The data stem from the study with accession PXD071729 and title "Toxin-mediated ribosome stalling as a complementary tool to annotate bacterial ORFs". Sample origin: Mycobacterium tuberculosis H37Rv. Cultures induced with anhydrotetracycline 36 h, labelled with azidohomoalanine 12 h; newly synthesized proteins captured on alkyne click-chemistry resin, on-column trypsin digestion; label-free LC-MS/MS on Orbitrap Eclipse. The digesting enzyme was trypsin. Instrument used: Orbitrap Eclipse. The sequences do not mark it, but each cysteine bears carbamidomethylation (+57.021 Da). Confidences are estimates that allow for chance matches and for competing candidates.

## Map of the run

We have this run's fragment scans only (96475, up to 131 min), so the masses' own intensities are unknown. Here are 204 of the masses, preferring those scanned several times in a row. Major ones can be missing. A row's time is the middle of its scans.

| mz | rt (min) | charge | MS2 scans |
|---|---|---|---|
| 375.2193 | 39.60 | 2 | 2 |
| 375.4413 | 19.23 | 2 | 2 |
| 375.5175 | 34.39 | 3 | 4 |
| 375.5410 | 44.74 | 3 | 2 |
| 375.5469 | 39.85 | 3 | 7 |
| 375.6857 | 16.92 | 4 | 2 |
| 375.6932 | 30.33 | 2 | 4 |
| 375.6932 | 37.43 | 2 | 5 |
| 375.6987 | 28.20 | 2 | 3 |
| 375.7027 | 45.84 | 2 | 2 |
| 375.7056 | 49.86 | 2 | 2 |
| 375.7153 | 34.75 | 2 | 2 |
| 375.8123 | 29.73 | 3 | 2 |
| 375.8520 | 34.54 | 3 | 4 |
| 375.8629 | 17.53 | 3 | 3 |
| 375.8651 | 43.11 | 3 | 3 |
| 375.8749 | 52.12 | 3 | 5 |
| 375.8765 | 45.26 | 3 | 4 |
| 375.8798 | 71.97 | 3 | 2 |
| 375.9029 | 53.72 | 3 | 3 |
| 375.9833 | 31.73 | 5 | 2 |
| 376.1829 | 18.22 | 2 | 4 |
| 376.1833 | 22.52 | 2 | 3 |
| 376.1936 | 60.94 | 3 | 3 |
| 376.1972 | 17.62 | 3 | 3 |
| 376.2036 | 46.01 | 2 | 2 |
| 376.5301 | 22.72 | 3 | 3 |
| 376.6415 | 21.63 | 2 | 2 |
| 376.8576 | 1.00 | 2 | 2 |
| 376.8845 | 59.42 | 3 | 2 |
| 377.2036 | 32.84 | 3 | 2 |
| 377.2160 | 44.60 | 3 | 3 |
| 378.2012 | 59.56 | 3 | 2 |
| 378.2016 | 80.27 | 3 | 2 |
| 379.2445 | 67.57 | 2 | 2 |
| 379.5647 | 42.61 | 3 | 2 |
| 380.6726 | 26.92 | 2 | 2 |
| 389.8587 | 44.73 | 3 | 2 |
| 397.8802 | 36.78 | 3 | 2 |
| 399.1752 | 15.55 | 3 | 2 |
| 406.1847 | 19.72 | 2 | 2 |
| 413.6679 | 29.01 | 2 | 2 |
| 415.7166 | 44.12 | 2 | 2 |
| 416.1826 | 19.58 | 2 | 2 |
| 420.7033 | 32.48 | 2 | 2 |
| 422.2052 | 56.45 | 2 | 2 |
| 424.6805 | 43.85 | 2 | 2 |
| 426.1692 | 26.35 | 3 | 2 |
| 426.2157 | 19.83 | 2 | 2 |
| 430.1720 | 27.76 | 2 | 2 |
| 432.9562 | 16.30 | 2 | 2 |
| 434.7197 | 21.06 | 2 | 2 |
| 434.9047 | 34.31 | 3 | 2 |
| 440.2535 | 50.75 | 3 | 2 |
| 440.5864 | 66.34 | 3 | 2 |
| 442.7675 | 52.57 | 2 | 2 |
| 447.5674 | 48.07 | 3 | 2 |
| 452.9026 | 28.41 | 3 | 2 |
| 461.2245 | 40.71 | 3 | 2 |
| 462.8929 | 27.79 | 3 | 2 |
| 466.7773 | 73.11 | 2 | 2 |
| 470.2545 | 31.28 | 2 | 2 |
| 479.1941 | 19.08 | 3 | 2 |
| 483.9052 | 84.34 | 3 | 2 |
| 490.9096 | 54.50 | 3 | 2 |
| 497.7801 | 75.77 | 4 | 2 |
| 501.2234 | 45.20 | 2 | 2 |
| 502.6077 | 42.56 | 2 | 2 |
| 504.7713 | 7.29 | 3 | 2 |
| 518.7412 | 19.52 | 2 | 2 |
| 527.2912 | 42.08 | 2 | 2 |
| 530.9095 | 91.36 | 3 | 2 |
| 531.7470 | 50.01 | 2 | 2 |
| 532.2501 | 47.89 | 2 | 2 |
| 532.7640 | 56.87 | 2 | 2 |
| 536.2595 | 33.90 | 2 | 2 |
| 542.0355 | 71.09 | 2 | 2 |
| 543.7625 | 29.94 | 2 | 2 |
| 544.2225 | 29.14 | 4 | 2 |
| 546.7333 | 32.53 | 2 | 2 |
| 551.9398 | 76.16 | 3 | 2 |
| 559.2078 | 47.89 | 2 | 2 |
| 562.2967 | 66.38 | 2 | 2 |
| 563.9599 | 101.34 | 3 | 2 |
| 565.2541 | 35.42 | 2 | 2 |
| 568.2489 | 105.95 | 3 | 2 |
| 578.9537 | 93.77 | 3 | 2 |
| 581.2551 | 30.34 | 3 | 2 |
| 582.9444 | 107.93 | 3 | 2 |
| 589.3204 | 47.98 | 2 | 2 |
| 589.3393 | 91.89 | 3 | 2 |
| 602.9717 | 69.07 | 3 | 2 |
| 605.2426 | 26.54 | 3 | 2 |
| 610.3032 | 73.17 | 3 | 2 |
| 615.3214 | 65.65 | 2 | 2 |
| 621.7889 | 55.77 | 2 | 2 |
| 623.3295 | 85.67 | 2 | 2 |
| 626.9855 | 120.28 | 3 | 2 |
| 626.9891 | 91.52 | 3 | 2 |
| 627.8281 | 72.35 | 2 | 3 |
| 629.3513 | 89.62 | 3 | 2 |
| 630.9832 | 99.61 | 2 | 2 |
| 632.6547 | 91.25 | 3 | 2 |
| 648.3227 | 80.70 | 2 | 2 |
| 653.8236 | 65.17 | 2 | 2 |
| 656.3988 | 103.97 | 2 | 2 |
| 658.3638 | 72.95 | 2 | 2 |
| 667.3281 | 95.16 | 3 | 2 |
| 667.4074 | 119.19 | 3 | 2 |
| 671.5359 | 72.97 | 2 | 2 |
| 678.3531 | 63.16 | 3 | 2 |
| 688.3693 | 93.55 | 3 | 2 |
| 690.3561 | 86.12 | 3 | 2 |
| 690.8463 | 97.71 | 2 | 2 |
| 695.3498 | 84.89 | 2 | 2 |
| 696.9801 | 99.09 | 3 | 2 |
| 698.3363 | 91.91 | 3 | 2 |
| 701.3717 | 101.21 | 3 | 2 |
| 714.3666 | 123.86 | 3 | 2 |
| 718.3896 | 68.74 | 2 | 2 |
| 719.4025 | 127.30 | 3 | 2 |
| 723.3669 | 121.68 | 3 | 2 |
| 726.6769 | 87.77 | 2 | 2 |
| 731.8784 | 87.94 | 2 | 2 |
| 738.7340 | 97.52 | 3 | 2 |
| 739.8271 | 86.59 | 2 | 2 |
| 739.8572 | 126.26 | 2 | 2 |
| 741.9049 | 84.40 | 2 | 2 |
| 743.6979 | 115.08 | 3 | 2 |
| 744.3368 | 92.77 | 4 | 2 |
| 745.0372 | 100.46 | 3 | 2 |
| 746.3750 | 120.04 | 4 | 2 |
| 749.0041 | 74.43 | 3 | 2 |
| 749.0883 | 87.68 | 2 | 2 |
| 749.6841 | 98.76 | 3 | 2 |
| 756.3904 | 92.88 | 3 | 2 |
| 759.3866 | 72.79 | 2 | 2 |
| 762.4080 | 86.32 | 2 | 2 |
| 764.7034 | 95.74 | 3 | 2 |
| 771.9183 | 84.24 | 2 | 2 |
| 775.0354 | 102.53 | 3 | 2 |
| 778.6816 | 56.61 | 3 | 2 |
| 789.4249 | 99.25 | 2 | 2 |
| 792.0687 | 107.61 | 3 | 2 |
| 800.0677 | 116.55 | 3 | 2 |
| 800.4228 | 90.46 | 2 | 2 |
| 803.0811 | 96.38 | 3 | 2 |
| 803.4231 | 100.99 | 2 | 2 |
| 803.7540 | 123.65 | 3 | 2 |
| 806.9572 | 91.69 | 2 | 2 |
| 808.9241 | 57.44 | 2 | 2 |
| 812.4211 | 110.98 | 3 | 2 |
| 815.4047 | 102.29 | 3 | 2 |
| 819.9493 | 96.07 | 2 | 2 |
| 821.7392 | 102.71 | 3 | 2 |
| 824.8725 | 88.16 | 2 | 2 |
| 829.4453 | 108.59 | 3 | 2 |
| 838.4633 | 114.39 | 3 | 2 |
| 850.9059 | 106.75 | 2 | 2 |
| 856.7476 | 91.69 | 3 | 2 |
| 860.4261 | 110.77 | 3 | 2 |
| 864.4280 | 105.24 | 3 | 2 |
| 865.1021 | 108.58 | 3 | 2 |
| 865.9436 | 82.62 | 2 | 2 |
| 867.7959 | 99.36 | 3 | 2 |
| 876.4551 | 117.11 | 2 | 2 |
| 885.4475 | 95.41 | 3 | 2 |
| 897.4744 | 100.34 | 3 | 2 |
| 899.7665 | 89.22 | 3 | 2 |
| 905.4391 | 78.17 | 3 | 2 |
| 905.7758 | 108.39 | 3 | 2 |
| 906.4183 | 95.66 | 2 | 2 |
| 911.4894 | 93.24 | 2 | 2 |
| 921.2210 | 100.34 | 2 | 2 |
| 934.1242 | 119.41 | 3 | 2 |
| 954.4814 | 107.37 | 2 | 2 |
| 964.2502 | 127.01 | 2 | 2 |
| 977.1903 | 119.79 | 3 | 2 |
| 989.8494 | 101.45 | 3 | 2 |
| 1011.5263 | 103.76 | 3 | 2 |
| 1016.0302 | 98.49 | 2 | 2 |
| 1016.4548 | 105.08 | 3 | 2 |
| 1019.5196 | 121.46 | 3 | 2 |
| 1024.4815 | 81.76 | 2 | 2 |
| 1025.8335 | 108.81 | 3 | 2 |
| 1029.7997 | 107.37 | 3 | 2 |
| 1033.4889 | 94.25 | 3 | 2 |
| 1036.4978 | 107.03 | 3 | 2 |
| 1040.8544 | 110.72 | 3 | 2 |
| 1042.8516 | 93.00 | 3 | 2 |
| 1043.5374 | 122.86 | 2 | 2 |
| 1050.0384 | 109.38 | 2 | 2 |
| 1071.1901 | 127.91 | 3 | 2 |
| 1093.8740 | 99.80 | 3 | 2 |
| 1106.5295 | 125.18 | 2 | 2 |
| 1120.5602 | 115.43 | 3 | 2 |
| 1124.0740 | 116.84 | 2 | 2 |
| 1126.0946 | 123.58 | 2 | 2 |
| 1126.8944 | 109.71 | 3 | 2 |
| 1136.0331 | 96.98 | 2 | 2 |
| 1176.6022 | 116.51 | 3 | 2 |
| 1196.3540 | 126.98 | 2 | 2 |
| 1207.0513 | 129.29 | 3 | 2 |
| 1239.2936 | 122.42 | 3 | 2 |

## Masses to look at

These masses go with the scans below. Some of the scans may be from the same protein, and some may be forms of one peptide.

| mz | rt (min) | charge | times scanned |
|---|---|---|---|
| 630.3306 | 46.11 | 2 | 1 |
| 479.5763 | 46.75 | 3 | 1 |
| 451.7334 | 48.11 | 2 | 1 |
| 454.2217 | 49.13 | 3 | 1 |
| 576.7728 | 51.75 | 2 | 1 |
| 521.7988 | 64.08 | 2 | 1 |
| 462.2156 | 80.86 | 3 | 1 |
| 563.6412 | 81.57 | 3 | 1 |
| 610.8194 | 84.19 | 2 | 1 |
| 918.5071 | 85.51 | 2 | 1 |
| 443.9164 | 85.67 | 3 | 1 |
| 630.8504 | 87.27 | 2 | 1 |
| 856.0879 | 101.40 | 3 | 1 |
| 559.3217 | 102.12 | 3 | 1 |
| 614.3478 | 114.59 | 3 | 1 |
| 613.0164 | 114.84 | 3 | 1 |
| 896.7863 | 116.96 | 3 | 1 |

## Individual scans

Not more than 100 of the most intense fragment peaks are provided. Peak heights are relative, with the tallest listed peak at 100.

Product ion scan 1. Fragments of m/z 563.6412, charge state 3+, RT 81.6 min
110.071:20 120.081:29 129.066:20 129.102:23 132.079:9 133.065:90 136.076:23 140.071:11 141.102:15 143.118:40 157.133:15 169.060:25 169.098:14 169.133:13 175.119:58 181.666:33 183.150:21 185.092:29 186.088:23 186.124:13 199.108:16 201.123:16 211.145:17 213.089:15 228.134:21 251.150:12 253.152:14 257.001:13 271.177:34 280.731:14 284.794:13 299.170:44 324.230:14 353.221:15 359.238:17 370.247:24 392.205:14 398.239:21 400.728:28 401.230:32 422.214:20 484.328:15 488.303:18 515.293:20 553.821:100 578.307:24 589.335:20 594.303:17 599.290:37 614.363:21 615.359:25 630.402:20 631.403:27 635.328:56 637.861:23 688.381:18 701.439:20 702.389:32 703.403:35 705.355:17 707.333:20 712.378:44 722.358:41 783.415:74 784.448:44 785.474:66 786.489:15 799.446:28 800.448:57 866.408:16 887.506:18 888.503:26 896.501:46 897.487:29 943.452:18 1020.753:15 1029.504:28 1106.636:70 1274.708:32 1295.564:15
Possible sequences:
#1 GQQTPAPLLALETHGR: secure, 99%
Assigned peaks:
H immonium: 110.071
b2-NH3: 169.060
y1: 175.119
b2: 186.088
internal PLL: 324.230
y7²⁺: 392.205
y10²⁺: 553.821
y11²⁺: 589.335
y5: 599.290
y12²⁺: 637.861
y13²⁺: 688.381
y6: 712.378
y7: 783.415
b9-H2O: 888.503
y8: 896.501
y10: 1106.636
y12: 1274.708
Apparently also in the isolation window: KLGLAFAADPSQQLAR, 3+, precursor 562.65. Ions: y3 359.238, y5 615.359, b6 630.402, b7 701.439, y6 702.389, y7 799.446, b9 887.506

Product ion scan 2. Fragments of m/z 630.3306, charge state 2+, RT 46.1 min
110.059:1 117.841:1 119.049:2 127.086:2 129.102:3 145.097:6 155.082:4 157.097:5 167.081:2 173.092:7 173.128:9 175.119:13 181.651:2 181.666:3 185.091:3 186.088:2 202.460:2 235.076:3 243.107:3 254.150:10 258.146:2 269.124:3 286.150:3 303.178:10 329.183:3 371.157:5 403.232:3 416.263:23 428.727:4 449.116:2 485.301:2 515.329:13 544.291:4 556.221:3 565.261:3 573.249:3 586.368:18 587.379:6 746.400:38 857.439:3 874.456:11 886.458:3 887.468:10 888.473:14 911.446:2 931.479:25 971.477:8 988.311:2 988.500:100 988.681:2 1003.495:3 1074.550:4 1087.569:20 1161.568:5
Possible sequences:
#1 ATVGGQCAVLQR: secure, 99%
Assigned peaks:
internal VG-CO: 129.102
a2: 145.097
b2-H2O: 155.082
internal VG: 157.097
b2: 173.092
y1: 175.119
internal GQ: 186.088
internal GGQ: 243.107
b3-H2O: 254.150
internal TVG: 258.146
y2-NH3: 286.150
y2: 303.178
b4: 329.183
y3: 416.263
y4: 515.329
y10²⁺: 544.291
y5: 586.368
y6: 746.400
y7-NH3: 857.439
y7: 874.456
y8: 931.479
y9-NH3: 971.477
y9: 988.500
y10: 1087.569

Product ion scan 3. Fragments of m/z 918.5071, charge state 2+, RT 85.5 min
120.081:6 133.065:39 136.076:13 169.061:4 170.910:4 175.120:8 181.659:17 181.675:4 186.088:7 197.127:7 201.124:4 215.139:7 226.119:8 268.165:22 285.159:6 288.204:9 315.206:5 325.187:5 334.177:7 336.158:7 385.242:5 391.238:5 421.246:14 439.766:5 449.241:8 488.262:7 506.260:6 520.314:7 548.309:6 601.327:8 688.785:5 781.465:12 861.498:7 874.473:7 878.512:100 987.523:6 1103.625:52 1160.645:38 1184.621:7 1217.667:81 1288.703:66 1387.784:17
Possible sequences:
#1 LTAYVAGGPQPPPVAELR: secure, 99%
Assigned peaks:
Y immonium: 136.076
y1: 175.120
internal AGG: 186.088
b2-H2O: 197.127
b2: 215.139
internal PQ: 226.119
b3-H2O: 268.165
y2: 288.204
internal AYV: 334.177
internal TAY: 336.158
a4: 421.246
b4: 449.241
a5: 520.314
b5: 548.309
y7: 781.465
y8: 878.512
y10: 1103.625
y11: 1160.645
y12: 1217.667
y13: 1288.703
y14: 1387.784

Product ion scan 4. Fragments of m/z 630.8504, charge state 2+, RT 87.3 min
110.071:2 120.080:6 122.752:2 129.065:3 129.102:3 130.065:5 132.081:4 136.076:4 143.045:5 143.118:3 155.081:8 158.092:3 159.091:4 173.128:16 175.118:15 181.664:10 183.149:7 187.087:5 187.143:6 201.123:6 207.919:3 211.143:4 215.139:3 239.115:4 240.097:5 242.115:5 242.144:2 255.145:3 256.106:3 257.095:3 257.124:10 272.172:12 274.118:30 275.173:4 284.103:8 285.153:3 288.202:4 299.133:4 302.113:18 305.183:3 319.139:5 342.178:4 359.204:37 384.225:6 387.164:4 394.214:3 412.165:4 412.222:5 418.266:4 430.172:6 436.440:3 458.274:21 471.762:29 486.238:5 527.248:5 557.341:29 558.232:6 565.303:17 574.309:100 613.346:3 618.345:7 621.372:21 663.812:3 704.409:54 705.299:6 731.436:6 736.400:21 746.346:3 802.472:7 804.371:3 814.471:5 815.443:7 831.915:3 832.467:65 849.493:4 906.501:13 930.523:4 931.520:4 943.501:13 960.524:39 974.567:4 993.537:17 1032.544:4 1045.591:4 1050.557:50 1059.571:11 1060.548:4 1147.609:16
Possible sequences:
#1 IPGSGIDYGLLR: secure, 99%
Assigned peaks:
Y immonium: 136.076
y1-NH3: 158.092
y1: 175.118
a2: 183.149
b2: 211.143
internal PGS: 242.115
y2: 288.202
internal PGSG: 299.133
a5: 384.225
b5-H2O: 394.214
b5: 412.222
internal PGSGID: 527.248
y11-H2O²⁺: 565.303
y11²⁺: 574.309
y5: 621.372
y6: 736.400
y7: 849.493
y8: 906.501
y9: 993.537
y10-H2O: 1032.544
y10: 1050.557
y11: 1147.609
Apparently also in the isolation window: DWQQFVVSPR, 2+, precursor 631.32. Ions: y2 272.172, b2 302.113, y3 359.204, b3 430.172, y4 458.274, y5 557.341, b4 558.232, y6 704.409, b5 705.299, b6 804.371, y7 832.467, y8 960.524

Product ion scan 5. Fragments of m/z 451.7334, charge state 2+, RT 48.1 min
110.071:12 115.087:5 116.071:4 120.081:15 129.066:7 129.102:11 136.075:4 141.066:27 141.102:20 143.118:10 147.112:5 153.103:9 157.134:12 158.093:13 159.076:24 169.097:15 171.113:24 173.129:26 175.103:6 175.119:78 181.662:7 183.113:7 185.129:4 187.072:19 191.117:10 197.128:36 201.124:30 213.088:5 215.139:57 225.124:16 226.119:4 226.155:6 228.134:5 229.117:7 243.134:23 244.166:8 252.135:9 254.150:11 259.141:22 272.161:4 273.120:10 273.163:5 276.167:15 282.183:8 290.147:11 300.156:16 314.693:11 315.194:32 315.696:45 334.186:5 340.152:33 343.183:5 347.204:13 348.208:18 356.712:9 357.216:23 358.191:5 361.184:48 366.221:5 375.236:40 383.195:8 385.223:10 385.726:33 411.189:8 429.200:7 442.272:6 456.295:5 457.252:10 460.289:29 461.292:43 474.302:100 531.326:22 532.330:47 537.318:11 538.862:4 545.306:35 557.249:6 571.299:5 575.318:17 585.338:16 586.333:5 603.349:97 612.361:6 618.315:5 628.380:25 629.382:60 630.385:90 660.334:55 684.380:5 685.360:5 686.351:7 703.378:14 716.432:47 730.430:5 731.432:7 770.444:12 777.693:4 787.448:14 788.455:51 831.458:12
Possible sequences:
#1 ELDALADR: secure, 99%
Assigned peaks:
y1-NH3: 158.093
y1: 175.119
a2: 215.139
b2-H2O: 225.124
b2: 243.134
y2-NH3: 273.120
y2: 290.147
b3-H2O: 340.152
y3: 361.184
b4-H2O: 411.189
b4: 429.200
y5: 545.306
y6: 660.334
Apparently also in the isolation window: ADLEVVTR, 2+, precursor 451.75. Ions: b2 187.072, y2 276.167, b3 300.156, y3 375.236, y4 474.302, y5 603.349, y6 716.432, y7 831.458

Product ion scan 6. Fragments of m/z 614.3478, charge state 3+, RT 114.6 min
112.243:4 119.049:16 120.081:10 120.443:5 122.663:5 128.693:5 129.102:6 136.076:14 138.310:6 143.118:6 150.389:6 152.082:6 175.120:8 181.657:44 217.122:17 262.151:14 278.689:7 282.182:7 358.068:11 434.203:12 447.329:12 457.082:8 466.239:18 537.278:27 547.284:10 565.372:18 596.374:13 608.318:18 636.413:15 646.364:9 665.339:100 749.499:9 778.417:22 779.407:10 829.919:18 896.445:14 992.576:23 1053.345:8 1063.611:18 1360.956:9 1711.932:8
Possible sequences:
#1 APLAVLALGGEALGAATW(kyn)R: probable, 85%
Assigned peaks:
y1: 175.120
b3: 282.182
internal AATW(kyn): 434.203
y3: 466.239
y4: 537.278
b6: 565.372
y5: 608.318
b7: 636.413
y6: 665.339
b8: 749.499
y7: 778.417
b11: 992.576
b12: 1063.611

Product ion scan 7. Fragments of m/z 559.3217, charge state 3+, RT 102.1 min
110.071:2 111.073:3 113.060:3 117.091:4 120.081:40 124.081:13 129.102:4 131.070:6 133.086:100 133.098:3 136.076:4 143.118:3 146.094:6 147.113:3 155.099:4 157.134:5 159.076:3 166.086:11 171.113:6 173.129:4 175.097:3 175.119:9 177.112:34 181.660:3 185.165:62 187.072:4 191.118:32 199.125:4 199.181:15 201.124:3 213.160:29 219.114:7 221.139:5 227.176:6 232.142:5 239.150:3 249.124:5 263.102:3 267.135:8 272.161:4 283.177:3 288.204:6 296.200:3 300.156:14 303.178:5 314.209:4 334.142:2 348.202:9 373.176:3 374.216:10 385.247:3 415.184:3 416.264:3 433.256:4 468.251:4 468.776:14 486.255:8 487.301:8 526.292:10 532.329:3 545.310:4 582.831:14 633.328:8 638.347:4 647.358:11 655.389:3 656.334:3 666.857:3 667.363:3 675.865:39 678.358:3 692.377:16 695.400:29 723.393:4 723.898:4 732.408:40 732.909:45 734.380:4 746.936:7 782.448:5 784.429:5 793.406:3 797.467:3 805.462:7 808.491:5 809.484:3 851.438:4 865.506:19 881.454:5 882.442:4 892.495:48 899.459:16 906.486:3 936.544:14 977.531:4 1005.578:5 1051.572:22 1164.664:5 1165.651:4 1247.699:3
Possible sequences:
#1 IVLGELDAGLHALAAGR: secure, 99%
Assigned peaks:
H immonium: 110.071
y1: 175.119
a2: 185.165
b2: 213.160
y2: 232.142
internal LGE: 300.156
y3: 303.178
y7²⁺: 348.202
y4: 374.216
internal GELD: 415.184
y9²⁺: 433.256
y10²⁺: 468.776
y5: 487.301
y11²⁺: 526.292
y12²⁺: 582.831
y13-H2O²⁺: 638.347
y13²⁺: 647.358
y14-H2O²⁺: 666.857
y14-H2O²⁺ 13C: 667.363
y14²⁺: 675.865
y7: 695.400
y15-H2O²⁺: 723.393
y15-NH3²⁺: 723.898
y15²⁺: 732.408
y15²⁺ 13C: 732.909
y8: 808.491
y9: 865.506
y10: 936.544
y11: 1051.572
y12: 1164.664
Apparently also in the isolation window: LLSLFEQLR, 2+, precursor 559.83. Ions: b2 227.176, y2 288.204, b3 314.209, y3 416.264, y4 545.310, y5 692.377, y6 805.462, y7 892.495, y8 1005.578

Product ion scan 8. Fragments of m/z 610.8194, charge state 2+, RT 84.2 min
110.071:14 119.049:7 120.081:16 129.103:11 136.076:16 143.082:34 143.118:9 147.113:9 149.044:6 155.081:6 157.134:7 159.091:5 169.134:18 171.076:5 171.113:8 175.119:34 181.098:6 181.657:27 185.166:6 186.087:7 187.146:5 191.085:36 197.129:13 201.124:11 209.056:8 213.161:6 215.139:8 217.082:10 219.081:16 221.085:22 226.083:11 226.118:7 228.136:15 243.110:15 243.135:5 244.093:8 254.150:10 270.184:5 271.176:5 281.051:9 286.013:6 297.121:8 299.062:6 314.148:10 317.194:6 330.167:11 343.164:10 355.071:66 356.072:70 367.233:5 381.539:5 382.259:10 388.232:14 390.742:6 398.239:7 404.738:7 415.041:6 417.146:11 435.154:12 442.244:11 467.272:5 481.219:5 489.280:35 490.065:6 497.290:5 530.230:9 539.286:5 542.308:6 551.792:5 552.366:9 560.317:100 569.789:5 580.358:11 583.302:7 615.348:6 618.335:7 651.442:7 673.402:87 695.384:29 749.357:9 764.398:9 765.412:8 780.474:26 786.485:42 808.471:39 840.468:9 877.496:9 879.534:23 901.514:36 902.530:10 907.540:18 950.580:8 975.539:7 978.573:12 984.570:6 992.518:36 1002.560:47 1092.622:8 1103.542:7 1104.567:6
Possible sequences:
#1 SMTDLLATAAAR: secure, 99%
Assigned peaks:
y1: 175.119
a2: 191.085
b2: 219.081
y3: 317.194
internal TDL: 330.167
y4: 388.232
b4-H2O: 417.146
b4: 435.154
y5: 489.280
b5-H2O: 530.230
y6-H2O: 542.308
y6: 560.317
y7: 673.402
y8: 786.485
y9: 901.514
y10: 1002.560

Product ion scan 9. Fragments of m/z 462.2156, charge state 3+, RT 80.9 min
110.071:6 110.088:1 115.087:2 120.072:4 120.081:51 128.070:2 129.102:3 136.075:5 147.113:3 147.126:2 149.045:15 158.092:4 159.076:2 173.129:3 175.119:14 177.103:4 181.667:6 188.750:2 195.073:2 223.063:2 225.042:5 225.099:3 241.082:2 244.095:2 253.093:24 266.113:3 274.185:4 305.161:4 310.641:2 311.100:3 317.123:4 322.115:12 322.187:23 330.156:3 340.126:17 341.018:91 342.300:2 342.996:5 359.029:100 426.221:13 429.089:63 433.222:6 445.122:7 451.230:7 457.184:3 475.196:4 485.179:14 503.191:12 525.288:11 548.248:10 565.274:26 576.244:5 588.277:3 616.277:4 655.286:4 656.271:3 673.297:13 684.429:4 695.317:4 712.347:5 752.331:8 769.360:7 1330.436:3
Possible sequences:
#1 DHSYLGFNEFR: secure, 99%
Assigned peaks:
H immonium: 110.071
F immonium: 120.081
Y immonium: 136.075
y1-NH3: 158.092
y1: 175.119
a2: 225.099
internal NE: 244.095
b2: 253.093
y2-NH3: 305.161
b3-H2O: 322.115
y2: 322.187
b3: 340.126
y3-H2O: 433.222
y3: 451.230
a4: 475.196
b4-H2O: 485.179
b4: 503.191
y4-NH3: 548.248
y4: 565.274
a5: 588.277
b5: 616.277
b6-H2O: 655.286
b6: 673.297
y5-NH3: 695.317
y5: 712.347
y6-NH3: 752.331
y6: 769.360

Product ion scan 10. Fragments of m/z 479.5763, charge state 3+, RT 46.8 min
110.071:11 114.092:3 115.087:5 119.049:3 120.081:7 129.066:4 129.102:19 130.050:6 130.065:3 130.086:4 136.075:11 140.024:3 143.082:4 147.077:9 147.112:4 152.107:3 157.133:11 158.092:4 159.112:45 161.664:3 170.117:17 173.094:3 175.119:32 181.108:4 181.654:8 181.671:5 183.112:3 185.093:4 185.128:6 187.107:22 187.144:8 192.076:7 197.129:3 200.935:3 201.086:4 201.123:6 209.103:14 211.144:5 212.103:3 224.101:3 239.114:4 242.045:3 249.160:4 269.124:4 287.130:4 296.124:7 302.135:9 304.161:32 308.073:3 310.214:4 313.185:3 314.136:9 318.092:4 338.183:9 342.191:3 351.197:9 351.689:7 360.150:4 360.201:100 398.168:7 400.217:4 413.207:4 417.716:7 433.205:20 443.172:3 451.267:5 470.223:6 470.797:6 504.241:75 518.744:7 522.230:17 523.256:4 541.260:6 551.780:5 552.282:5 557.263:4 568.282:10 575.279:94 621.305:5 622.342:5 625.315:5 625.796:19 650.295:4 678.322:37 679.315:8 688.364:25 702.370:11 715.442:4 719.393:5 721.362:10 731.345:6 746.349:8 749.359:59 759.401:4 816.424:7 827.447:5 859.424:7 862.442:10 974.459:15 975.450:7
Possible sequences:
#1 AHPSEVGALAAEER: secure, 99%
Assigned peaks:
H immonium: 110.071
internal AA-CO: 115.087
internal GA: 129.066
internal AA: 143.082
internal AL-CO: 157.133
y1-NH3: 158.092
internal AE-CO: 173.094
y1: 175.119
a2: 181.108
internal PS: 185.093
internal AL: 185.128
internal AE: 201.086
b2: 209.103
internal PSE-H2O: 296.124
y2: 304.161
internal GALA: 313.185
internal PSE: 314.136
internal PSEV: 413.207
y3: 433.205
internal PSEVG: 470.223
y4: 504.241
b5: 522.230
internal PSEVGA: 541.260
y5-H2O: 557.263
y5: 575.279
b6: 621.305
b7: 678.322
y6: 688.364
a8: 721.362
b8-H2O: 731.345
b8: 749.359
y7: 759.401
y8: 816.424
b9: 862.442

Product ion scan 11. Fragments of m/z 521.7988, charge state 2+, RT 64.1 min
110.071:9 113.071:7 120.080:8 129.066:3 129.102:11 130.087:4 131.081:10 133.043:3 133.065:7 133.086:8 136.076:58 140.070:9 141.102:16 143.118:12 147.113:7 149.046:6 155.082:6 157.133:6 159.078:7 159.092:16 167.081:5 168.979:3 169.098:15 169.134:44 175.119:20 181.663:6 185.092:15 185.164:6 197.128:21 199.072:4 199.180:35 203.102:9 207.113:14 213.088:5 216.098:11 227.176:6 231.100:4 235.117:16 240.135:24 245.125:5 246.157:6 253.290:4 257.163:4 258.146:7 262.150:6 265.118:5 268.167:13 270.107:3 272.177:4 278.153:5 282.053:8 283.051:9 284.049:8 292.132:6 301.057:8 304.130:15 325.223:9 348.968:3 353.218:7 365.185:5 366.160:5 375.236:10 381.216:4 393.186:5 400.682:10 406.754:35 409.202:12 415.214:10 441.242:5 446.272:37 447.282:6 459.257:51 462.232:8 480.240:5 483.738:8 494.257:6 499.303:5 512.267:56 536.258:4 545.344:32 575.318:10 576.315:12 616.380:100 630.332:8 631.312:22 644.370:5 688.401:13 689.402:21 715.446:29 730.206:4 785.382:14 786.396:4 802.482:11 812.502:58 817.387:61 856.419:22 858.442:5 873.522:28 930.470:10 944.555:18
Possible sequences:
#1 ETPVAVALSR: secure, 99%
Assigned peaks:
y1: 175.119
a2: 203.102
b2-H2O: 213.088
b2: 231.100
y2-NH3: 245.125
y2: 262.150
internal PVA: 268.167
y3: 375.236
y8²⁺: 406.754
y4: 446.272
b5-H2O: 480.240
y5: 545.344
y6: 616.380
y7: 715.446
y8: 812.502
Apparently also in the isolation window: GTYAVSQACIPHMK, 3+, precursor 521.59. Ions: y1 147.113, b2 159.078, y2 278.153, y3 415.214, y4 512.267, y6 785.382, y7 856.419

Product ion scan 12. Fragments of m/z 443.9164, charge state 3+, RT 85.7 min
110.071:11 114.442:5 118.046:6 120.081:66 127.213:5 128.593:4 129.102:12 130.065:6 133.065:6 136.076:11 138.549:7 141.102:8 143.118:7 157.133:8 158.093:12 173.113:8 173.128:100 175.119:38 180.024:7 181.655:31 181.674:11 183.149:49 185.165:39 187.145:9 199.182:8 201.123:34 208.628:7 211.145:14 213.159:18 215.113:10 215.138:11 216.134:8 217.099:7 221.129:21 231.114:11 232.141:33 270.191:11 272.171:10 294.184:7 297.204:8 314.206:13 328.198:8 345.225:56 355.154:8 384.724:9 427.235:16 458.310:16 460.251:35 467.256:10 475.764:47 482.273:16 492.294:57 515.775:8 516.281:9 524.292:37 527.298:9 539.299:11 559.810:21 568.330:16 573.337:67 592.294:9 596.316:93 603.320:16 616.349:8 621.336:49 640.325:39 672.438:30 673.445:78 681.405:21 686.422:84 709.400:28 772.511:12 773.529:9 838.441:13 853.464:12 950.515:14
Possible sequences:
#1 RLPDGGLEFLGR: secure, 99%
Assigned peaks:
F immonium: 120.081
y1-NH3: 158.093
y3²⁺: 173.113
y1: 175.119
y2-NH3: 215.113
y2: 232.141
b2: 270.191
y3-NH3: 328.198
y3: 345.225
b4: 482.273
y4: 492.294
b5: 539.299
b6: 596.316
y5-H2O: 603.320
y5: 621.336
a7: 681.405
b7: 709.400
b8: 838.441

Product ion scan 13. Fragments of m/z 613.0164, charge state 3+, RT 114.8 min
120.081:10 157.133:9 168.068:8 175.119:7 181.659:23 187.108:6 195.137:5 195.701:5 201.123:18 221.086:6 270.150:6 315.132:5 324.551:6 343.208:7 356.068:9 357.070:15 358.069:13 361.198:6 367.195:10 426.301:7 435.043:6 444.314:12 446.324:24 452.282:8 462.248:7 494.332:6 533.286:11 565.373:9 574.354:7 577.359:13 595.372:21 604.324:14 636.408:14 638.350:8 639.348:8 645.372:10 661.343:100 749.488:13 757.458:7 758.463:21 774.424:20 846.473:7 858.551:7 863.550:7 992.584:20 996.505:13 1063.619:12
Against scan 6, the neutral mass is about 3.99 Da lighter. Recurring here: that scan's b6, b7, b8, b11, b12 and y1. Moved by the same mass: that scan's y3 to 462.248, y4 to 533.286, y5 to 604.324, y6 to 661.343, y7 to 774.424.
Possible sequences:
#1 APLAVLALGGEALGAATWR: secure, 99%
Assigned peaks:
y1: 175.119
internal GGEA: 315.132
y2: 361.198
b5: 452.282
y3: 462.248
internal PLAVL: 494.332
y4: 533.286
b6: 565.373
y5: 604.324
b7: 636.408
y6: 661.343
b8: 749.488
y7: 774.424
b10: 863.550
b11: 992.584
b12: 1063.619

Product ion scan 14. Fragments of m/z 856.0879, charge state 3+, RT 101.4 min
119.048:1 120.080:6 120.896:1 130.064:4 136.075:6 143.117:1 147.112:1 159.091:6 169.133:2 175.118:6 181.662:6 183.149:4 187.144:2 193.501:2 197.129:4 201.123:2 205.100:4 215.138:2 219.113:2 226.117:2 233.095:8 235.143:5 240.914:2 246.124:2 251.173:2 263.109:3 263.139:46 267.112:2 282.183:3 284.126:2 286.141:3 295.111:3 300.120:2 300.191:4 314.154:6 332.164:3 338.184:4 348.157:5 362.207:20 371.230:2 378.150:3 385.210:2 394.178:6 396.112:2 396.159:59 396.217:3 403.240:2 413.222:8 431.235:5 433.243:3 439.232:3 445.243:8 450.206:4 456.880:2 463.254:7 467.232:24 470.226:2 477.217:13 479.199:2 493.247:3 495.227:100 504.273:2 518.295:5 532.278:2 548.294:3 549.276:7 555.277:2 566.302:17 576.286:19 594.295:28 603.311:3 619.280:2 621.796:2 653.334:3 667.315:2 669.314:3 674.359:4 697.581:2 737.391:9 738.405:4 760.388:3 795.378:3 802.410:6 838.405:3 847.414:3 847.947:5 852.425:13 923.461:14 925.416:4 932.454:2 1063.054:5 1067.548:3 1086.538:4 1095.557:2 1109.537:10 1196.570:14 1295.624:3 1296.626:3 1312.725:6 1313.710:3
Possible sequences:
#1 FAEIAAAQPDSVAVSWADGQLTYR: secure, 99%
Assigned peaks:
F immonium: 120.080
Y immonium: 136.075
W immonium: 159.091
y1: 175.118
b2: 219.113
y2: 338.184
b3: 348.157
y3: 439.232
b5: 532.278
y9²⁺: 555.277
b6: 603.311
b7: 674.359
y6: 737.391
b8: 802.410
y7: 852.425
y8: 923.461
y9: 1109.537
y10: 1196.570
y11: 1295.624
y11 13C: 1296.626

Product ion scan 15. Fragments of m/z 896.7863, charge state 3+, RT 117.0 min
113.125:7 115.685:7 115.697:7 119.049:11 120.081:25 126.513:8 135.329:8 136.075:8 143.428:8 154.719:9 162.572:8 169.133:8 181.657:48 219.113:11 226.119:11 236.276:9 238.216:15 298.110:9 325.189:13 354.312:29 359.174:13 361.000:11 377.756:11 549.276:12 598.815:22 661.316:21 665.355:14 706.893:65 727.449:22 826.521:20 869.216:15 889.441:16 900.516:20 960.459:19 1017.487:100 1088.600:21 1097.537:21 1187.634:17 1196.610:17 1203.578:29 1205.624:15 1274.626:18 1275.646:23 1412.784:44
Possible sequences:
#1 QTSAPVVIDEGVFAASVGADILEEDR: probable, 90%
Assigned peaks:
F immonium: 120.081
y5: 661.316
b7-H2O: 665.355
y7: 889.441
y8: 960.459
y9: 1017.487
b11: 1097.537
b12: 1196.610
y11: 1203.578
y12: 1274.626

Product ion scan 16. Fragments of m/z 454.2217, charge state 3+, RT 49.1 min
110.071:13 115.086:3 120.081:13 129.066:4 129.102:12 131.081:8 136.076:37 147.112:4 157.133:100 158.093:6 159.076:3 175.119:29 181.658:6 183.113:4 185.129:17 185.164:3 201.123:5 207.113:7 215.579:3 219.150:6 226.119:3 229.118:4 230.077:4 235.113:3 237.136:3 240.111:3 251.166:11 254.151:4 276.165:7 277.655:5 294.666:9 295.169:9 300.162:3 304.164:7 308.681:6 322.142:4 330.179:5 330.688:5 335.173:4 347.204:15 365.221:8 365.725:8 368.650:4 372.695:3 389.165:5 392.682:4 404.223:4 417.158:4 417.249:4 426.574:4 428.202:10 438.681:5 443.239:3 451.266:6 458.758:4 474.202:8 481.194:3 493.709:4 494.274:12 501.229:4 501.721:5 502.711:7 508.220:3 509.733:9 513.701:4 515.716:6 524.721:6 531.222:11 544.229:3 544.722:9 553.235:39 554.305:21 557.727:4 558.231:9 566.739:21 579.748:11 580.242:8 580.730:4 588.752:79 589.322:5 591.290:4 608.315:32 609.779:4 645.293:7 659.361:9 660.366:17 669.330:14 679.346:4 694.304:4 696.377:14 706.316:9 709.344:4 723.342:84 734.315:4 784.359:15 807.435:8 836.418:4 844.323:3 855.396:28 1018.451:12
Possible sequences:
#1 ALSAYADDHIER: secure, 99%
Assigned peaks:
H immonium: 110.071
Y immonium: 136.076
a2: 157.133
y1-NH3: 158.093
y1: 175.119
b2: 185.129
b3-H2O: 254.151
y4²⁺: 277.655
y2: 304.164
internal SAY: 322.142
y5²⁺: 335.173
y6²⁺: 392.682
y3: 417.249
y7²⁺: 428.202
y8-NH3²⁺: 501.229
y8²⁺: 509.733
y4: 554.305
y5: 669.330
y6: 784.359
y7: 855.396
y8: 1018.451
Apparently also in the isolation window: ALDNFATR, 2+, precursor 454.24. Ions: y2 276.165, y3 347.204, y4 494.274, y5 608.315, y6 723.342

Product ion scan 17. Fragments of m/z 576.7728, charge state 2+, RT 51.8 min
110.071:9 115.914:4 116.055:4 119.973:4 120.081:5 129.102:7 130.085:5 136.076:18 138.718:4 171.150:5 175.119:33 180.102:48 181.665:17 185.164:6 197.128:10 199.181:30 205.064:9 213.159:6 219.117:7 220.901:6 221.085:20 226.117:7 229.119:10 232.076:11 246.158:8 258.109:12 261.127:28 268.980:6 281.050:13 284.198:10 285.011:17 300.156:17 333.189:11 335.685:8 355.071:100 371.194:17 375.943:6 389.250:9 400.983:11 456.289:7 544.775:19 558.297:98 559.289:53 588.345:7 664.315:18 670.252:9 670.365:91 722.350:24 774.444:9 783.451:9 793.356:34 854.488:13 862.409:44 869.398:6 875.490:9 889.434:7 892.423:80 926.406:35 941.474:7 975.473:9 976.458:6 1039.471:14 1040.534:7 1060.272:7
Possible sequences:
#1 LM(ox)VECDTIR: secure, 99%
Assigned peaks:
y1: 175.119
b2-CH4SO: 197.128
b2: 261.127
y3: 389.250
precursor-CH4SO²⁺: 544.775
y5: 664.315
y6: 793.356
y7: 892.423
y8: 1039.471

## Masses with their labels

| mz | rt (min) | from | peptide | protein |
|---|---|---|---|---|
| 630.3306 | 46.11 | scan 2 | ATVGGQCAVLQR | mbtF |
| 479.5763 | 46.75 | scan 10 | AHPSEVGALAAEER | mbtF |
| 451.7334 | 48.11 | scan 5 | ELDALADR | mbtF |
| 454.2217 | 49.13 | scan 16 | ALSAYADDHIER | mbtF |
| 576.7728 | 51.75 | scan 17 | LM(ox)VECDTIR | mbtF |
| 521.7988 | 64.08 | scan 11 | ETPVAVALSR | mbtF |
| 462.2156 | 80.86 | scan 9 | DHSYLGFNEFR | mbtF |
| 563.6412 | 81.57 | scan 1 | GQQTPAPLLALETHGR | mbtF |
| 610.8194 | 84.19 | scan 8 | SMTDLLATAAAR | mbtF |
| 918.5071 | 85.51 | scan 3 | LTAYVAGGPQPPPVAELR | mbtF |
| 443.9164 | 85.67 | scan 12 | RLPDGGLEFLGR | mbtF |
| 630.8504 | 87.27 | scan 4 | IPGSGIDYGLLR | mbtF |
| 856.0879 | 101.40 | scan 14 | FAEIAAAQPDSVAVSWADGQLTYR | mbtF |
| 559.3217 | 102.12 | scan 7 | IVLGELDAGLHALAAGR | mbtF |
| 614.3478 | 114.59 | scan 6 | APLAVLALGGEALGAATW(kyn)R | mbtF |
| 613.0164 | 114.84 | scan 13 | APLAVLALGGEALGAATWR | mbtF |
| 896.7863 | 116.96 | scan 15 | QTSAPVVIDEGVFAASVGADILEEDR | mbtF |

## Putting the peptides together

- Scans 1, 2, 3, 4, 5, 6, 7, 8, 9, 10, 11, 12, 13, 14, 15, 16 and 17: 16 peptides of Peptide synthetase MbtF (Peptide synthase) (mbtF, O05819). These scans cover residues 109-122, 319-330, 337-347, 477-508, 521-530, 566-591, 622-633, 717-735, 843-854, 897-914, 1017-1025, 1179-1195, 1273-1284, 1294-1309 and 1346-1357 of its 1461 residues.